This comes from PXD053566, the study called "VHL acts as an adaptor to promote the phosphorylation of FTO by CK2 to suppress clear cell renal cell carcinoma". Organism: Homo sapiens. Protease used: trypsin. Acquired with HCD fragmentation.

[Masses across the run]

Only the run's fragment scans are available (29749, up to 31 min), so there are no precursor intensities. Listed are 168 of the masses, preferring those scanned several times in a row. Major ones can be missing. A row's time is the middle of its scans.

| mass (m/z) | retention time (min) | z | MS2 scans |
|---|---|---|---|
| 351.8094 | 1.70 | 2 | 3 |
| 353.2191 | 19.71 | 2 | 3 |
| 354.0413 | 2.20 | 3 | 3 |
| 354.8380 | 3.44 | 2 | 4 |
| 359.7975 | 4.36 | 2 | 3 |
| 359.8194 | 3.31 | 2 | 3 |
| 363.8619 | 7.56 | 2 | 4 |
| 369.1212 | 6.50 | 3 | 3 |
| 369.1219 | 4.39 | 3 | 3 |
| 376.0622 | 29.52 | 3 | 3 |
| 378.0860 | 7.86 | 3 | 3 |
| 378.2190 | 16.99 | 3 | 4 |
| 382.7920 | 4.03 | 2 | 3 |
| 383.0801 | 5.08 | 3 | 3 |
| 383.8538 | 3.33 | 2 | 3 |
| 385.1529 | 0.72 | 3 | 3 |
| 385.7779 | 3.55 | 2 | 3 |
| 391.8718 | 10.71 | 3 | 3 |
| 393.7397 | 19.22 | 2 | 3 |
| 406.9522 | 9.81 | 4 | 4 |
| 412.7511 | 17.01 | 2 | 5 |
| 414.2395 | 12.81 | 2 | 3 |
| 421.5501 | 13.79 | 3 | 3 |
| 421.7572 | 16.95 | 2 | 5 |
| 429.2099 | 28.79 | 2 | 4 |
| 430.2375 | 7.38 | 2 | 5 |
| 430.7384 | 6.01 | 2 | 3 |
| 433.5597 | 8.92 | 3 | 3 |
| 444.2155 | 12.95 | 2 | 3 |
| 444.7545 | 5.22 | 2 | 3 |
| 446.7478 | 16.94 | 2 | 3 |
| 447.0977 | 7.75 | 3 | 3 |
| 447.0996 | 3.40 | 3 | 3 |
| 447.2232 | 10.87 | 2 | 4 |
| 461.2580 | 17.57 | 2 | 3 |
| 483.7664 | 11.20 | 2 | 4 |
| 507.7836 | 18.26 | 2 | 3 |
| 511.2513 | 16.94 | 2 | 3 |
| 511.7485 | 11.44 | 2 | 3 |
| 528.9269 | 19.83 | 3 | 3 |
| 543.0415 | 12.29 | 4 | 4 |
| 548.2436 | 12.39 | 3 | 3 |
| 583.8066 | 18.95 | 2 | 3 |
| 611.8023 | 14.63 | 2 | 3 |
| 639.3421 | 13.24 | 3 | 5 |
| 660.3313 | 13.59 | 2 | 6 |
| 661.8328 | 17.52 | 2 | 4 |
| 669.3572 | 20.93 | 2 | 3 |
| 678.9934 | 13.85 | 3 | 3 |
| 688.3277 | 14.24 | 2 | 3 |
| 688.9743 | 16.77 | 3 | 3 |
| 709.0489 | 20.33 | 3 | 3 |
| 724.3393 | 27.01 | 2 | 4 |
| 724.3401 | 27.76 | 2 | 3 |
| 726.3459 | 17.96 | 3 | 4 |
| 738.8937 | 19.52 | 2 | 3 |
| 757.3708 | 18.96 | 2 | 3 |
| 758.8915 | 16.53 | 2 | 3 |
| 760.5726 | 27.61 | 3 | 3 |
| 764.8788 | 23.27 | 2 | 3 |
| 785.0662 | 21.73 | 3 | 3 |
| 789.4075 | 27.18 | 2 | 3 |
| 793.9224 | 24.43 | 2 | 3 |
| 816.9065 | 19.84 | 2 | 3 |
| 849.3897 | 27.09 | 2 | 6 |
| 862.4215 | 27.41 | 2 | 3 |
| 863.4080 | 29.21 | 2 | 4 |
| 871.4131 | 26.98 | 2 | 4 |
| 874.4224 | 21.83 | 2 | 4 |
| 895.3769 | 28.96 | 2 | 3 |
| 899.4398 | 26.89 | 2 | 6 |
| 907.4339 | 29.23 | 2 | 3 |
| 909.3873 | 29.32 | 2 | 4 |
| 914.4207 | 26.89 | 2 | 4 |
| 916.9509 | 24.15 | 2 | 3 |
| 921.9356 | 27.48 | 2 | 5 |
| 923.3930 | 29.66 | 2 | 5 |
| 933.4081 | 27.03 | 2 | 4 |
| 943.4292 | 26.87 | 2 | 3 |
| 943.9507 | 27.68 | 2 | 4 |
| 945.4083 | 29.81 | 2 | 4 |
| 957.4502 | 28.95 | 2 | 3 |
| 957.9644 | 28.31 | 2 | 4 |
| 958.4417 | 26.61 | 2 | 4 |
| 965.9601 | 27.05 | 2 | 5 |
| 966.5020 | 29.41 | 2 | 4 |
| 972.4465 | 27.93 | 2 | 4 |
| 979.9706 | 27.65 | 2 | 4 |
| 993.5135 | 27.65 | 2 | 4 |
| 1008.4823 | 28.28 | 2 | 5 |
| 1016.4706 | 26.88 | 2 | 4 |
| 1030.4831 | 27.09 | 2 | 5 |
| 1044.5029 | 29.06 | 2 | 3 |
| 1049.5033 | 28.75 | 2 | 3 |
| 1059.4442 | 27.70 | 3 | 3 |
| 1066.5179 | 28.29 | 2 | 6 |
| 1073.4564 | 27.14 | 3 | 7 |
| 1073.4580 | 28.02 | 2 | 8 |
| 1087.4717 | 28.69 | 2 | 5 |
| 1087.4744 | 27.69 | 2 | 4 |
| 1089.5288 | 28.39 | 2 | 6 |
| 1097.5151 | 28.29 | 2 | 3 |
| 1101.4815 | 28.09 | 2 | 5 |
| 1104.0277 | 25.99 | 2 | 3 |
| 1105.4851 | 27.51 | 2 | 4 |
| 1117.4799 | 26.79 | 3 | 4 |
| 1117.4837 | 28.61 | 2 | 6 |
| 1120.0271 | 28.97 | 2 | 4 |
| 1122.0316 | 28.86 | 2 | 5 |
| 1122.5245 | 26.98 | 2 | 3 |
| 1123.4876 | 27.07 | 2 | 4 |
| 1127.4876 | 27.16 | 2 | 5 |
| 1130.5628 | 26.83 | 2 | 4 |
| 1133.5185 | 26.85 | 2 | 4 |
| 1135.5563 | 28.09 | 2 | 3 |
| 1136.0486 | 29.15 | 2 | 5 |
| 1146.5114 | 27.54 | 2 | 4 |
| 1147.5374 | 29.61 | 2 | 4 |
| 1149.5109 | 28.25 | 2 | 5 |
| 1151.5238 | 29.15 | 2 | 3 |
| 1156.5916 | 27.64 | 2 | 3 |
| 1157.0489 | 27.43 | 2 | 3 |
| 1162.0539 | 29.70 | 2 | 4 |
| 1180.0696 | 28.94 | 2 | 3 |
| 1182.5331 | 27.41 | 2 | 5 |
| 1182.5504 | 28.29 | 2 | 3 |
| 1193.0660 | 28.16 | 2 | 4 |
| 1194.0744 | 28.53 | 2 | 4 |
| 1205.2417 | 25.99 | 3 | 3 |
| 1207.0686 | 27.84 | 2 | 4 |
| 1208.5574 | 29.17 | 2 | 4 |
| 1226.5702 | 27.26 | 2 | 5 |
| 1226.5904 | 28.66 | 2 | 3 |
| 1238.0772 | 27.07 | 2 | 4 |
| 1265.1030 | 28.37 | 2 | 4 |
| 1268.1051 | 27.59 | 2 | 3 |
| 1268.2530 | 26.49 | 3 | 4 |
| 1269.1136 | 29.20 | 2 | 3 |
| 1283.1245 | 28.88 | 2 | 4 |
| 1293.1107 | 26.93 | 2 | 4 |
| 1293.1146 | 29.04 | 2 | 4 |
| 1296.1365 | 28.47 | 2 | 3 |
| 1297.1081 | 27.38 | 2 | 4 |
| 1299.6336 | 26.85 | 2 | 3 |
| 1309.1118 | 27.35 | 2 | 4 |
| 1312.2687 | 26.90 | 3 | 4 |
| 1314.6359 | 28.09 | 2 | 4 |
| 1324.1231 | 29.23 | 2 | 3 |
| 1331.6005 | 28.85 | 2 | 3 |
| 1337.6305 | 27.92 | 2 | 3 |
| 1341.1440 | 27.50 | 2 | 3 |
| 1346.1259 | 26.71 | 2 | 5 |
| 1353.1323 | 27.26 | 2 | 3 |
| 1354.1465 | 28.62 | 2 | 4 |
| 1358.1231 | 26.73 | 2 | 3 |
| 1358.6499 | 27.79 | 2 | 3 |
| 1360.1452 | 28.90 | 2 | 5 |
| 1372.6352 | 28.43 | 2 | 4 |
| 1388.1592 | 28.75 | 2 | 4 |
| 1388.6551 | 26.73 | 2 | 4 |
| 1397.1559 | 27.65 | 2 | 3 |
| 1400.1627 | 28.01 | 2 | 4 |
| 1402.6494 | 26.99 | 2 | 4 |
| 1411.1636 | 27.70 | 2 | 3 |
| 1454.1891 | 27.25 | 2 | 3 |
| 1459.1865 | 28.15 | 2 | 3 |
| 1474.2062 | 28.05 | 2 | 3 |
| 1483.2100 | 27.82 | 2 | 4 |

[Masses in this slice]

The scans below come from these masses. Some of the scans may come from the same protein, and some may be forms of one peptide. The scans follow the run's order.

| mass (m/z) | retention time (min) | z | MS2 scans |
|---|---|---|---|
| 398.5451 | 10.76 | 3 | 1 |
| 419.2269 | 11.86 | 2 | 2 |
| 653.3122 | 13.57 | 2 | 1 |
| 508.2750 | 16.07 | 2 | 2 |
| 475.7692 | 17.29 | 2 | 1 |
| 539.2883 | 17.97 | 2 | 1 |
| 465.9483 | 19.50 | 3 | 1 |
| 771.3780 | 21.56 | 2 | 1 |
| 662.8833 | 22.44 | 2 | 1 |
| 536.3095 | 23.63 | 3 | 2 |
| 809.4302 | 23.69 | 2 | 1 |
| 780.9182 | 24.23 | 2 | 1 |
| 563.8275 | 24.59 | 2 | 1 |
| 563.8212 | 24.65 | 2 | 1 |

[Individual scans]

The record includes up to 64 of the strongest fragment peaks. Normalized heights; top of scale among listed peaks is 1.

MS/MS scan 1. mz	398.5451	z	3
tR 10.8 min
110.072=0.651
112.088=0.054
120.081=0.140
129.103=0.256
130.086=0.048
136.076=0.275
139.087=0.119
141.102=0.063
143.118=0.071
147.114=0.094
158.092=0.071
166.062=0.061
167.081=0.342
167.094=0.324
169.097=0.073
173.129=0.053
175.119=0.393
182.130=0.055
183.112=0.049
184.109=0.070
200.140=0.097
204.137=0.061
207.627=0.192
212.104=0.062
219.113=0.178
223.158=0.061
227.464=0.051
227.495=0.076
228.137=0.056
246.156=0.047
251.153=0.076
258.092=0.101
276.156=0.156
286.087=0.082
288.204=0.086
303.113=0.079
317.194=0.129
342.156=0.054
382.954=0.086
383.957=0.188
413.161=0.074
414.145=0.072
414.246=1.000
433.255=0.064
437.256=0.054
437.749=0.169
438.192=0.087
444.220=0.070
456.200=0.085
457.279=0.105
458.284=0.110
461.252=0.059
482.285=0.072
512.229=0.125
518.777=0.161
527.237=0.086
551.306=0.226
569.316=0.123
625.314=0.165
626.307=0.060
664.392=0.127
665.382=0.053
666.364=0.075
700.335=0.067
Candidate: (+43.01)-QMQVLHPAAR, tentative
Protein: T-complex protein 1 subunit delta (CCT4, P50991), if the peptide is right
Identified fragments: 414.246: y4; 110.072: Imm-H; 175.119: y1; 551.306: y5; 207.627: y4 2+; 437.749: y8-NH3 2+; 625.314: b5-H2O; 276.156: y5 2+; 317.194: y3; 664.392: y6; 512.229: b4-H2O; 286.087: b2-NH3; 303.113: b2; 413.161: b3-H2O; 169.097: internal-PA; 414.145: b3-NH3; 158.092: y1-NH3; 141.102: internal-PA-CO; 112.088: Imm-R-NH3; 246.156: y2

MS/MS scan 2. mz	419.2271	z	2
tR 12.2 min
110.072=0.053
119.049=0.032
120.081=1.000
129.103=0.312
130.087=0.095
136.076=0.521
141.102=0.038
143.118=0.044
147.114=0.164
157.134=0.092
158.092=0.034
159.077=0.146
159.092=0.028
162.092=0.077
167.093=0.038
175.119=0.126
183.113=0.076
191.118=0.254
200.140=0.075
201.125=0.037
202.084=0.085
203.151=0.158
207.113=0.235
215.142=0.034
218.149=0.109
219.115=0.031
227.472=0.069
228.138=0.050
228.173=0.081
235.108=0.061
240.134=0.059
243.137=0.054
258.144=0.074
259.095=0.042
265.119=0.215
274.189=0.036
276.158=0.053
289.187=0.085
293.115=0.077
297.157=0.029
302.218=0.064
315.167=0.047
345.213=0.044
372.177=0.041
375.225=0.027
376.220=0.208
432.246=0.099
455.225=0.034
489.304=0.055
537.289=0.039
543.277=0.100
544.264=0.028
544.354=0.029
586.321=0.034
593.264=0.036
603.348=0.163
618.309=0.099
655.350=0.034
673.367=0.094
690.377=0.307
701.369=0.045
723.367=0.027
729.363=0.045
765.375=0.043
Candidate: FSNISAAK, confident
Protein: T-complex protein 1 subunit delta (CCT4, P50991) (or a close relative)
Identified fragments: 120.081: Imm-F; 129.103: y1-H2O; 690.377: y7; 207.113: a2; 376.220: y4; 147.114: y1; 603.348: y6; 218.149: y2; 130.087: y1-NH3; 289.187: y3; 200.140: y2-H2O; 235.108: b2; 489.304: y5; 315.167: internal-SNI; 201.125: y2-NH3; 586.321: y6-NH3; 297.157: internal-SNI-H2O

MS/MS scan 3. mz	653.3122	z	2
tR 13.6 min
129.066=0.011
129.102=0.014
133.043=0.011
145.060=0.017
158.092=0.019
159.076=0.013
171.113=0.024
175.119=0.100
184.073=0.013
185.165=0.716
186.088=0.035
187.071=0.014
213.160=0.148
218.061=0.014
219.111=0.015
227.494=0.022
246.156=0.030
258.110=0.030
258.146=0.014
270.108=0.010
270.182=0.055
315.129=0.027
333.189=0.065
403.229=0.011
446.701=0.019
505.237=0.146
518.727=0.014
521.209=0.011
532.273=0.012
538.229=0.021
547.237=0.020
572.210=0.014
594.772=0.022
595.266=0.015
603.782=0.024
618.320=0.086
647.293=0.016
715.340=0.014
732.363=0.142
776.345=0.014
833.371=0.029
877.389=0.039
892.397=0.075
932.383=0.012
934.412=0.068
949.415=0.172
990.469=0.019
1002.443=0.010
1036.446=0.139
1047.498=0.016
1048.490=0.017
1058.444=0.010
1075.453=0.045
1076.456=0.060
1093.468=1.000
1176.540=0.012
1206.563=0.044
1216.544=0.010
Candidate: VIGSGC(+57.02)NLD(+57.02)SAR, fairly confident
Protein: L-lactate dehydrogenase A chain (LDHA, P00338) (or a close relative)
Identified fragments: 1093.468: y10; 185.165: a2; 949.415: y8; 213.160: b2; 505.237: y4; 732.363: y6; 1036.446: y9; 175.119: y1; 618.320: y5; 892.397: y7; 333.189: y3; 1076.456: y10-H2O 13C; 270.182: b3; 1075.453: y10-H2O; 1206.563: y11; 246.156: y2; 603.782: y11 2+; 171.113: internal-IG; 594.772: y11-H2O 2+; 538.229: y10-H2O 2+; 547.237: y10 2+; 446.701: y7 2+; 158.092: y1-NH3; 145.060: internal-GS; 595.266: y11-NH3 2+; 518.727: y9 2+; 218.061: internal-GC(+57.02); 715.340: y6-NH3; 258.146: internal-IGS; 159.076: internal-SA; 932.383: y8-NH3; 133.043: Imm-C(cam)

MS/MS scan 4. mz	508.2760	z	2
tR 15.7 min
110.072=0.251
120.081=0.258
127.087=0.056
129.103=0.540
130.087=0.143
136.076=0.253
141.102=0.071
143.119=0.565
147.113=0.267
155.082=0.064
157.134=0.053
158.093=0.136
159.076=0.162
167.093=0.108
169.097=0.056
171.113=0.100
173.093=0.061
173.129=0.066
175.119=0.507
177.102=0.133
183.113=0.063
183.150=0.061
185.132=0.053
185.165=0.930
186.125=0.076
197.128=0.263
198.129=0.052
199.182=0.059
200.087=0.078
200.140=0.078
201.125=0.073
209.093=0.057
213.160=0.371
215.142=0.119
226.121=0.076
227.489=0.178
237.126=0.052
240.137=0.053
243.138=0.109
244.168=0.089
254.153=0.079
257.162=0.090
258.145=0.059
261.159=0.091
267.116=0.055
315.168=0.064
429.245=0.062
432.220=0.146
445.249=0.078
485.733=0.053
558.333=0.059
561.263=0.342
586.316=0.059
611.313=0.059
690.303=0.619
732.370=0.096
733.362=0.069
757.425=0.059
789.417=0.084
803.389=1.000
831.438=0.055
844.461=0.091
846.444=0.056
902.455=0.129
Candidate: LVIEEAE(+57.02)R, leaning
Protein: T-complex protein 1 subunit delta (CCT4, P50991), if the peptide is right
Identified fragments: 803.389: y6; 185.165: a2; 690.303: y5; 175.119: y1; 213.160: b2; 561.263: y4; 432.220: y3; 158.093: y1-NH3; 902.455: y7

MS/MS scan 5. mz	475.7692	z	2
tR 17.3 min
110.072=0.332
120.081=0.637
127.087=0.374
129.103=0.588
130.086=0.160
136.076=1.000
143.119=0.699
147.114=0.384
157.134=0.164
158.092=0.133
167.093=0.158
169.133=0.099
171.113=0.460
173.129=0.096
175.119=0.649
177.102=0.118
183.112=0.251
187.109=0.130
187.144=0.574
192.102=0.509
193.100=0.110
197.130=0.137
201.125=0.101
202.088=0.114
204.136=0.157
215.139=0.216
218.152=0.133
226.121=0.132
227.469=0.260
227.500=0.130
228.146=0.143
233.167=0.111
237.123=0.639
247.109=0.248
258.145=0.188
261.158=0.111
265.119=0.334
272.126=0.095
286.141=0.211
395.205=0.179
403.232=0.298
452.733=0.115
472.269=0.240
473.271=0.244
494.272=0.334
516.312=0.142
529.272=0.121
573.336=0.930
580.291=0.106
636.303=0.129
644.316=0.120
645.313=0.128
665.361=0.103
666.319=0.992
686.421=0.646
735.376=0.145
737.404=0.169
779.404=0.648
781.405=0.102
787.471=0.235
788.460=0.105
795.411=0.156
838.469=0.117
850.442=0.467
Candidate: YTIGLGQAK, confident
Protein: Hydroxymethylglutaryl-CoA synthase, cytoplasmic (HMGCS1, Q01581)
Identified fragments: 136.076: Imm-Y; 573.336: y6; 686.421: y7; 237.123: a2; 129.103: y1-H2O; 147.114: y1; 265.119: b2; 403.232: y4; 247.109: b2-H2O; 787.471: y8; 130.086: y1-NH3; 516.312: y5; 218.152: y2; 201.125: y2-NH3

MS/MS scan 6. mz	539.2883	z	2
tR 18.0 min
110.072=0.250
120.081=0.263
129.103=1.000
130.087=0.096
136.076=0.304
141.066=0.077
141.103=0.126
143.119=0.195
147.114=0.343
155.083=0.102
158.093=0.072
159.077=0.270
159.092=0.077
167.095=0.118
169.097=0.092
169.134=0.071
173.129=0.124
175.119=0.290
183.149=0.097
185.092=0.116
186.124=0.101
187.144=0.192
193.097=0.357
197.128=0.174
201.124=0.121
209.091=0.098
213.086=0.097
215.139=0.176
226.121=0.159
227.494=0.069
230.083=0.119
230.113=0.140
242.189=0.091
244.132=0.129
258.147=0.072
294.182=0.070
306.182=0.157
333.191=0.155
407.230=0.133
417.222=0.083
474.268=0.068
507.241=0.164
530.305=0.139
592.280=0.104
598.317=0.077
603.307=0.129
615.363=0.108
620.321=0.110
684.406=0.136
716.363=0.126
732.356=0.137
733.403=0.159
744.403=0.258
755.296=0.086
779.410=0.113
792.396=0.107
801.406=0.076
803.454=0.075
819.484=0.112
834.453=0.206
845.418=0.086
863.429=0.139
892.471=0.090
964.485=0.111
Candidate: ITASLC(+57.02)D(+57.02)LK, leaning
Protein: Hydroxymethylglutaryl-CoA synthase, cytoplasmic (HMGCS1, Q01581), if the peptide is right
Identified fragments: 129.103: y1-H2O; 147.114: y1; 187.144: a2; 215.139: b2; 197.128: b2-H2O; 863.429: y7; 964.485: y8; 792.396: y6; 592.280: y4; 130.087: y1-NH3; 242.189: y2-H2O; 845.418: y7-H2O

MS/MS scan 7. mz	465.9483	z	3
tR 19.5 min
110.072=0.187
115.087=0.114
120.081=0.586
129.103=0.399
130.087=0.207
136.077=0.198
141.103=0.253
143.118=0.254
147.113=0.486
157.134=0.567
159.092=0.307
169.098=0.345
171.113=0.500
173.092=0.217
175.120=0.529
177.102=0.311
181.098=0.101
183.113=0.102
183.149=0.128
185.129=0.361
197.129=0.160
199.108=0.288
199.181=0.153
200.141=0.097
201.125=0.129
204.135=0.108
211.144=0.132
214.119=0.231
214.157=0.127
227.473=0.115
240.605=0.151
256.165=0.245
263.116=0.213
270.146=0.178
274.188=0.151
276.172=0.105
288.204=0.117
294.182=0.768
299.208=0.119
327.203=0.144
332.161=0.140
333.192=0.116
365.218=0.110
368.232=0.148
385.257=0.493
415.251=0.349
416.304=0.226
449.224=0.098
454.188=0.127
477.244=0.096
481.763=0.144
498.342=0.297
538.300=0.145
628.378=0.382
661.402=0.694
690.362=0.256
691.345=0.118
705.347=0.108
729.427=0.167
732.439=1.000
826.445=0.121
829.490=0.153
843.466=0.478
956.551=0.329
Candidate: IAAAILNTPDLRK, confident
Protein: Aspartate aminotransferase, mitochondrial (GOT2, P00505)
Identified fragments: 157.134: a2; 147.113: y1; 843.466: y7; 129.103: y1-H2O; 628.378: y5; 185.129: b2; 956.551: y8; 256.165: b3; 214.119: internal-AAA; 416.304: y3; 130.087: y1-NH3; 729.427: y6; 327.203: b4; 826.445: y7-NH3; 299.208: a4; 365.218: y6 2+; 200.141: y3-NH3 2+

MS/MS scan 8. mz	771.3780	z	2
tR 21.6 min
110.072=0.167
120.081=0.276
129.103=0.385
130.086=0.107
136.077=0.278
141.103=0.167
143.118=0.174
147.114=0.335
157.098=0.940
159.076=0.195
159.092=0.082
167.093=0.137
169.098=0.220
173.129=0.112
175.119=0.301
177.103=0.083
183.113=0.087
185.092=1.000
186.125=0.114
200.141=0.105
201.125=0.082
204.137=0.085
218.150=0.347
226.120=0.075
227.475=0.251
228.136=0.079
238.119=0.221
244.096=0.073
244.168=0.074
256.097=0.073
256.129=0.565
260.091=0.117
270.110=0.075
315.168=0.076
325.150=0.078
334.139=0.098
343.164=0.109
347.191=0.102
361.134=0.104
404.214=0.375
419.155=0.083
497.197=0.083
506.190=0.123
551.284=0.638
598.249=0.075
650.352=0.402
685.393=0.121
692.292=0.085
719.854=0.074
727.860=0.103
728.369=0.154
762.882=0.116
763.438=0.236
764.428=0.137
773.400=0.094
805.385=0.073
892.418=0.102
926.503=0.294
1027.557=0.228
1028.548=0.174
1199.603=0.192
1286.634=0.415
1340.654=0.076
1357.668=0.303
Candidate: SPASD(+57.02)TYIVFGEAK, fairly confident
Protein: Nascent polypeptide-associated complex subunit alpha (NACA, Q13765)
Identified fragments: 185.092: b2; 157.098: a2; 551.284: y5; 256.129: b3; 1286.634: y11; 650.352: y6; 129.103: y1-H2O; 404.214: y4; 218.150: y2; 147.114: y1; 1357.668: y12; 926.503: y8; 136.077: Imm-Y; 120.081: Imm-F; 763.438: y7; 1027.557: y9; 238.119: b3-H2O; 169.098: internal-PA; 159.076: internal-AS; 1199.603: y10; 141.103: internal-PA-CO; 260.091: internal-SD(+57.02); 343.164: b4; 130.086: y1-NH3; 200.141: y2-H2O; 361.134: internal-SD(+57.02)T; 727.860: y13 2+; 347.191: y3; 892.418: b8; 334.139: internal-FGE; 692.292: internal-PASD(+57.02)TY; 497.197: b5-H2O; 201.125: y2-NH3; 228.136: a3; 325.150: b4-H2O; 1340.654: y12-NH3; 315.168: a4; 598.249: b6-H2O

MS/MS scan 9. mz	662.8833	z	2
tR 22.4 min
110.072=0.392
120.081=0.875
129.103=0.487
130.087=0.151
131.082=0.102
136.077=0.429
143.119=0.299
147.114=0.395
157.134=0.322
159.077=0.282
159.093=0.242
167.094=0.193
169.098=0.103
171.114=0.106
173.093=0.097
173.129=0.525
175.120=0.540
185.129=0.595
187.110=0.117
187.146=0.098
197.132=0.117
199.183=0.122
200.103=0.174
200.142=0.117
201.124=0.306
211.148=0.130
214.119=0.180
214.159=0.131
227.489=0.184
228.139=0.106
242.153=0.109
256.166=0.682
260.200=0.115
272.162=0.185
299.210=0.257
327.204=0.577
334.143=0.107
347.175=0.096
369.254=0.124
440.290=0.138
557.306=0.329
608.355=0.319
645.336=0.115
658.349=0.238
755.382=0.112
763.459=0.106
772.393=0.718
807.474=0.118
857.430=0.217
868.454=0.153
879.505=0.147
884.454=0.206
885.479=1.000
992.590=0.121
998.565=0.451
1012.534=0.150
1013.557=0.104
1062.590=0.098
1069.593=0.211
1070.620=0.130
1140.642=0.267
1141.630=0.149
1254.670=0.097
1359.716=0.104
Relative to scan 7, this peptide measures about 71.07 Da lighter. The peaks in common include scan 7's b2, b3 and b4. Moved by the same mass: scan 7's y5 to 557.306 (y4 here), y6 to 658.349 (y5 here), y7 to 772.393 (y6 here), y8 to 885.479 (y7 here).
Candidate: IAAAILNTPD(+57.02)LR, leaning
Protein: Aspartate aminotransferase, mitochondrial (GOT2, P00505), if the peptide is right
Identified fragments: 885.479: y7; 772.393: y6; 256.166: b3; 185.129: b2; 327.204: b4; 175.120: y1; 998.565: y8; 557.306: y4; 157.134: a2; 1140.642: y10; 299.210: a4; 658.349: y5; 1069.593: y9; 214.119: internal-AAA; 868.454: y7-NH3; 440.290: b5

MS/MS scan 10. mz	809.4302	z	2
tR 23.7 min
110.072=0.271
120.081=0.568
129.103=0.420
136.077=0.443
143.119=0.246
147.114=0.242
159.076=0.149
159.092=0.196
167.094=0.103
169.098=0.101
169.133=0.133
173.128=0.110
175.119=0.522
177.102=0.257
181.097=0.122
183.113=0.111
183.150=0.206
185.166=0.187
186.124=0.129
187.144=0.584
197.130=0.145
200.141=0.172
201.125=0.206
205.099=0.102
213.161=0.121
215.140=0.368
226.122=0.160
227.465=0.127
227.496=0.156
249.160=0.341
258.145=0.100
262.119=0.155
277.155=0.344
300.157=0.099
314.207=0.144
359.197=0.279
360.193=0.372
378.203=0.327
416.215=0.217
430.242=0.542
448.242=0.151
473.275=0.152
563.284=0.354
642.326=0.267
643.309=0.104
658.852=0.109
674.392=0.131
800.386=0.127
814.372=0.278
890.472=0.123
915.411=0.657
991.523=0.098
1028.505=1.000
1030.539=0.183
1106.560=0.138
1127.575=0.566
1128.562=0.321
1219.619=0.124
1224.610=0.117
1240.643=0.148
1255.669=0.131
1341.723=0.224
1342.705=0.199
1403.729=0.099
Candidate: LYTLVLTD(+57.02)PDAPSR, leaning
Protein: Phosphatidylethanolamine-binding protein 1 (PEBP1, P30086), if the peptide is right
Identified fragments: 1028.505: y9; 915.411: y8; 187.144: internal-TL-CO; 1127.575: y10; 430.242: y4; 175.119: y1; 136.077: Imm-Y; 360.193: b3-H2O; 215.140: internal-TL; 277.155: b2; 249.160: a2; 378.203: b3; 359.197: y3; 814.372: y7; 642.326: y6; 1341.723: y12; 185.166: internal-LV-CO; 473.275: b4-H2O; 1240.643: y11; 197.130: internal-TL-H2O; 314.207: internal-TLV; 213.161: internal-LV; 169.098: internal-AP

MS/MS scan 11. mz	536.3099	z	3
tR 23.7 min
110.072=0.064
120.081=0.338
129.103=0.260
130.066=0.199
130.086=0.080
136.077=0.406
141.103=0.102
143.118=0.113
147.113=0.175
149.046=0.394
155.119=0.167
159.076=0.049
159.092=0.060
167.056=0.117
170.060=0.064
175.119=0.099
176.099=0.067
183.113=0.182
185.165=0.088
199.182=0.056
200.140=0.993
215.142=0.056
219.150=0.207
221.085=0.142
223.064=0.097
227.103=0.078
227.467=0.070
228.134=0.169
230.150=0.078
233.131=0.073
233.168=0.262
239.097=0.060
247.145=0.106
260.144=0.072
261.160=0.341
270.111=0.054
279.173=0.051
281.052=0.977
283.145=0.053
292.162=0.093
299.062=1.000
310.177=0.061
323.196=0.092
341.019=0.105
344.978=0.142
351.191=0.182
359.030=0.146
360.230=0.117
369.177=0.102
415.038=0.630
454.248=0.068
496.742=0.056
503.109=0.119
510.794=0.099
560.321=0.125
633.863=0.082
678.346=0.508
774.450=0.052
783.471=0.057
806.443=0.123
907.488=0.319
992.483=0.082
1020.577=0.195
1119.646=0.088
Candidate: NILFVITKPD(+57.02)VYK, leaning
Protein: Nascent polypeptide-associated complex subunit alpha (NACA, Q13765) (or a close relative), if the peptide is right
Identified fragments: 200.140: a2; 678.346: y5; 136.077: Imm-Y; 120.081: Imm-F; 907.488: y7; 129.103: y1-H2O; 1020.577: y8; 147.113: y1; 228.134: b2; 560.321: y9 2+; 806.443: y6; 360.230: internal-LFV; 369.177: internal-PD(+57.02)V; 510.794: y8 2+; 1119.646: y9; 633.863: y10 2+; 130.086: y1-NH3; 454.248: y7 2+; 310.177: y2; 783.471: b7-H2O

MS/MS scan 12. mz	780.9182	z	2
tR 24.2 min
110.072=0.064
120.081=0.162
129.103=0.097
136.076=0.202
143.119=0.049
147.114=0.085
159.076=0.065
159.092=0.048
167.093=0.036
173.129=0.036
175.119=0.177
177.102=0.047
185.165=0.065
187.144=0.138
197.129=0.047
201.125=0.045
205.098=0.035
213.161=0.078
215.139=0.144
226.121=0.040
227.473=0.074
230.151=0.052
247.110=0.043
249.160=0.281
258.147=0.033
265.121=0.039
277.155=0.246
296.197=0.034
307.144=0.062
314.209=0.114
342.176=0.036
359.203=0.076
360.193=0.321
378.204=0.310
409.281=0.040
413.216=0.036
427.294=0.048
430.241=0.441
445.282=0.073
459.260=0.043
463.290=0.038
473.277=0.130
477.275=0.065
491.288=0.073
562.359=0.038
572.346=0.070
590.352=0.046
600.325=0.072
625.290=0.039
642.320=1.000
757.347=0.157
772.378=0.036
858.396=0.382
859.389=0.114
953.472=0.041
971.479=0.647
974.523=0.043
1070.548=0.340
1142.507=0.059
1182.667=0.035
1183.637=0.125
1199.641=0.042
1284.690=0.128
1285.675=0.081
Candidate: LYTLVLTDPDAPSR, confident
Protein: Phosphatidylethanolamine-binding protein 1 (PEBP1, P30086)
Identified fragments: 642.320: y6; 971.479: y9; 430.241: y4; 858.396: y8; 1070.548: y10; 360.193: b3-H2O; 378.204: b3; 249.160: a2; 277.155: b2; 136.076: Imm-Y; 175.119: y1; 757.347: y7; 215.139: internal-TL; 187.144: internal-TL-CO; 473.277: b4-H2O; 1284.690: y12; 1183.637: y11; 314.209: internal-TLV; 213.161: internal-LV; 359.203: y3; 491.288: b4; 572.346: b5-H2O; 477.275: internal-YTLV; 185.165: internal-LV-CO; 427.294: internal-TLVL; 197.129: internal-TL-H2O; 590.352: b5; 953.472: y9-H2O; 625.290: y6-NH3; 463.290: a4; 562.359: a5; 342.176: y3-NH3; 413.216: y4-NH3; 296.197: internal-TLV-H2O

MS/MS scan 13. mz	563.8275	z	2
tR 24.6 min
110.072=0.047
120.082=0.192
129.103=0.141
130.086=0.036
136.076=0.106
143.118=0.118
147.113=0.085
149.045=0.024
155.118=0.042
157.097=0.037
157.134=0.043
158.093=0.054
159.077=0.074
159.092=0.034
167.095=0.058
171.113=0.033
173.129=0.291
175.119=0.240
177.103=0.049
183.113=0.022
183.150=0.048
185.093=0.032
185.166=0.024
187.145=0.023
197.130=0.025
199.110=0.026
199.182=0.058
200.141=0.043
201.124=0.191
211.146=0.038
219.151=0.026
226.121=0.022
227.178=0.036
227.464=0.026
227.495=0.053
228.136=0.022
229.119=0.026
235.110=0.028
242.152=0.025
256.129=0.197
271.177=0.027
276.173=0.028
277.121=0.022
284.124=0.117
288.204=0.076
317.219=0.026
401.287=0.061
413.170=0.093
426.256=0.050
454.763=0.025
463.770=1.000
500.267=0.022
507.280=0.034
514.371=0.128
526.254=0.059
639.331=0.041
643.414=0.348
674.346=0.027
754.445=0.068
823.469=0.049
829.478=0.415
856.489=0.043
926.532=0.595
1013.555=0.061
Candidate: LSPE(+57.02)ELLLR, leaning
Protein: Plastin-3 (PLS3, P13797) (or a close relative), if the peptide is right
Identified fragments: 463.770: y7 2+; 926.532: y7; 829.478: y6; 643.414: y5; 173.129: a2; 175.119: y1; 256.129: internal-PE(+57.02)-CO; 201.124: b2; 514.371: y4; 284.124: internal-PE(+57.02); 413.170: internal-PE(+57.02)E; 288.204: y2; 1013.555: y8; 401.287: y3; 526.254: internal-PE(+57.02)EL; 158.093: y1-NH3; 639.331: internal-PE(+57.02)ELL; 157.097: internal-SP-CO; 507.280: y8 2+; 185.093: internal-SP; 271.177: y2-NH3; 454.763: y7-H2O 2+; 183.113: b2-H2O

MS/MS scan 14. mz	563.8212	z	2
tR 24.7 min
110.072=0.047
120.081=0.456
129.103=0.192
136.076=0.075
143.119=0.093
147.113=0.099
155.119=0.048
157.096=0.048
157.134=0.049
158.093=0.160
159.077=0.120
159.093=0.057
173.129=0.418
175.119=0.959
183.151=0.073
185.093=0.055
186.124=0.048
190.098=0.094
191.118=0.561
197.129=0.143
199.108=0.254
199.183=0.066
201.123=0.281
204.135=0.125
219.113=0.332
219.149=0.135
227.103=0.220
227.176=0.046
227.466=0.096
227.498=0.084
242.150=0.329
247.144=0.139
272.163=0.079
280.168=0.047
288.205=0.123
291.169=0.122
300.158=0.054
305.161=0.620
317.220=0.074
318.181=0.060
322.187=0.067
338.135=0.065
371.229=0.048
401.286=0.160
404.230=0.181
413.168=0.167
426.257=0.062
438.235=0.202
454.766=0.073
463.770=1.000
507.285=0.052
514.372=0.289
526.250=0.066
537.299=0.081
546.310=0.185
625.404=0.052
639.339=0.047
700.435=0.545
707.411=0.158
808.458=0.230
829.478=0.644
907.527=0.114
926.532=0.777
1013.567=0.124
Candidate: LSPEE(+57.02)LLLR, doubtful
Protein: Plastin-3 (PLS3, P13797) (or a close relative), if the peptide is right
Identified fragments: 463.770: y7 2+; 175.119: y1; 926.532: y7; 829.478: y6; 700.435: y5; 173.129: a2; 514.372: y4; 201.123: b2; 199.108: internal-PE-CO; 227.103: internal-PE; 413.168: internal-PEE(+57.02); 401.286: y3; 158.093: y1-NH3; 1013.567: y8; 288.205: y2; 272.163: internal-E(+57.02)L-CO; 454.766: y7-H2O 2+; 199.183: internal-LL-CO; 526.250: internal-PEE(+57.02)L; 185.093: internal-SP; 300.158: internal-E(+57.02)L; 507.285: y8 2+; 157.096: internal-SP-CO; 639.339: internal-PEE(+57.02)LL; 280.168: b3-H2O; 227.176: internal-LL

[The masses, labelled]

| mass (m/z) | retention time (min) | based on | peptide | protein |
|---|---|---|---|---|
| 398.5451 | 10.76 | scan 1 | (+43.01)-QMQVLHPAAR (uncertain) | CCT4, if the peptide is right |
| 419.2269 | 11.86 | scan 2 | FSNISAAK | CCT4 (or a close relative) |
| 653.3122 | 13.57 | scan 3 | VIGSGC(+57.02)NLD(+57.02)SAR | LDHA (or a close relative) |
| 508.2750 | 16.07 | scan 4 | LVIEEAE(+57.02)R (uncertain) | CCT4, if the peptide is right |
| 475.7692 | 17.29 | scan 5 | YTIGLGQAK | HMGCS1 |
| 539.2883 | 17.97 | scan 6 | ITASLC(+57.02)D(+57.02)LK (uncertain) | HMGCS1, if the peptide is right |
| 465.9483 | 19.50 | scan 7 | IAAAILNTPDLRK | GOT2 |
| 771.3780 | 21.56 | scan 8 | SPASD(+57.02)TYIVFGEAK | NACA |
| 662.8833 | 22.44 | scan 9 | IAAAILNTPD(+57.02)LR (uncertain) | GOT2, if the peptide is right |
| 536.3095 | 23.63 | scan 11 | NILFVITKPD(+57.02)VYK (uncertain) | NACA (or a close relative), if the peptide is right |
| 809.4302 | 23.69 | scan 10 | LYTLVLTD(+57.02)PDAPSR (uncertain) | PEBP1, if the peptide is right |
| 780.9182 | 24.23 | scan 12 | LYTLVLTDPDAPSR | PEBP1 |
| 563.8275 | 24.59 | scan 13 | LSPE(+57.02)ELLLR (uncertain) | PLS3 (or a close relative), if the peptide is right |
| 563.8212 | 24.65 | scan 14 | LSPEE(+57.02)LLLR (only a guess) | PLS3 (or a close relative), if the peptide is right |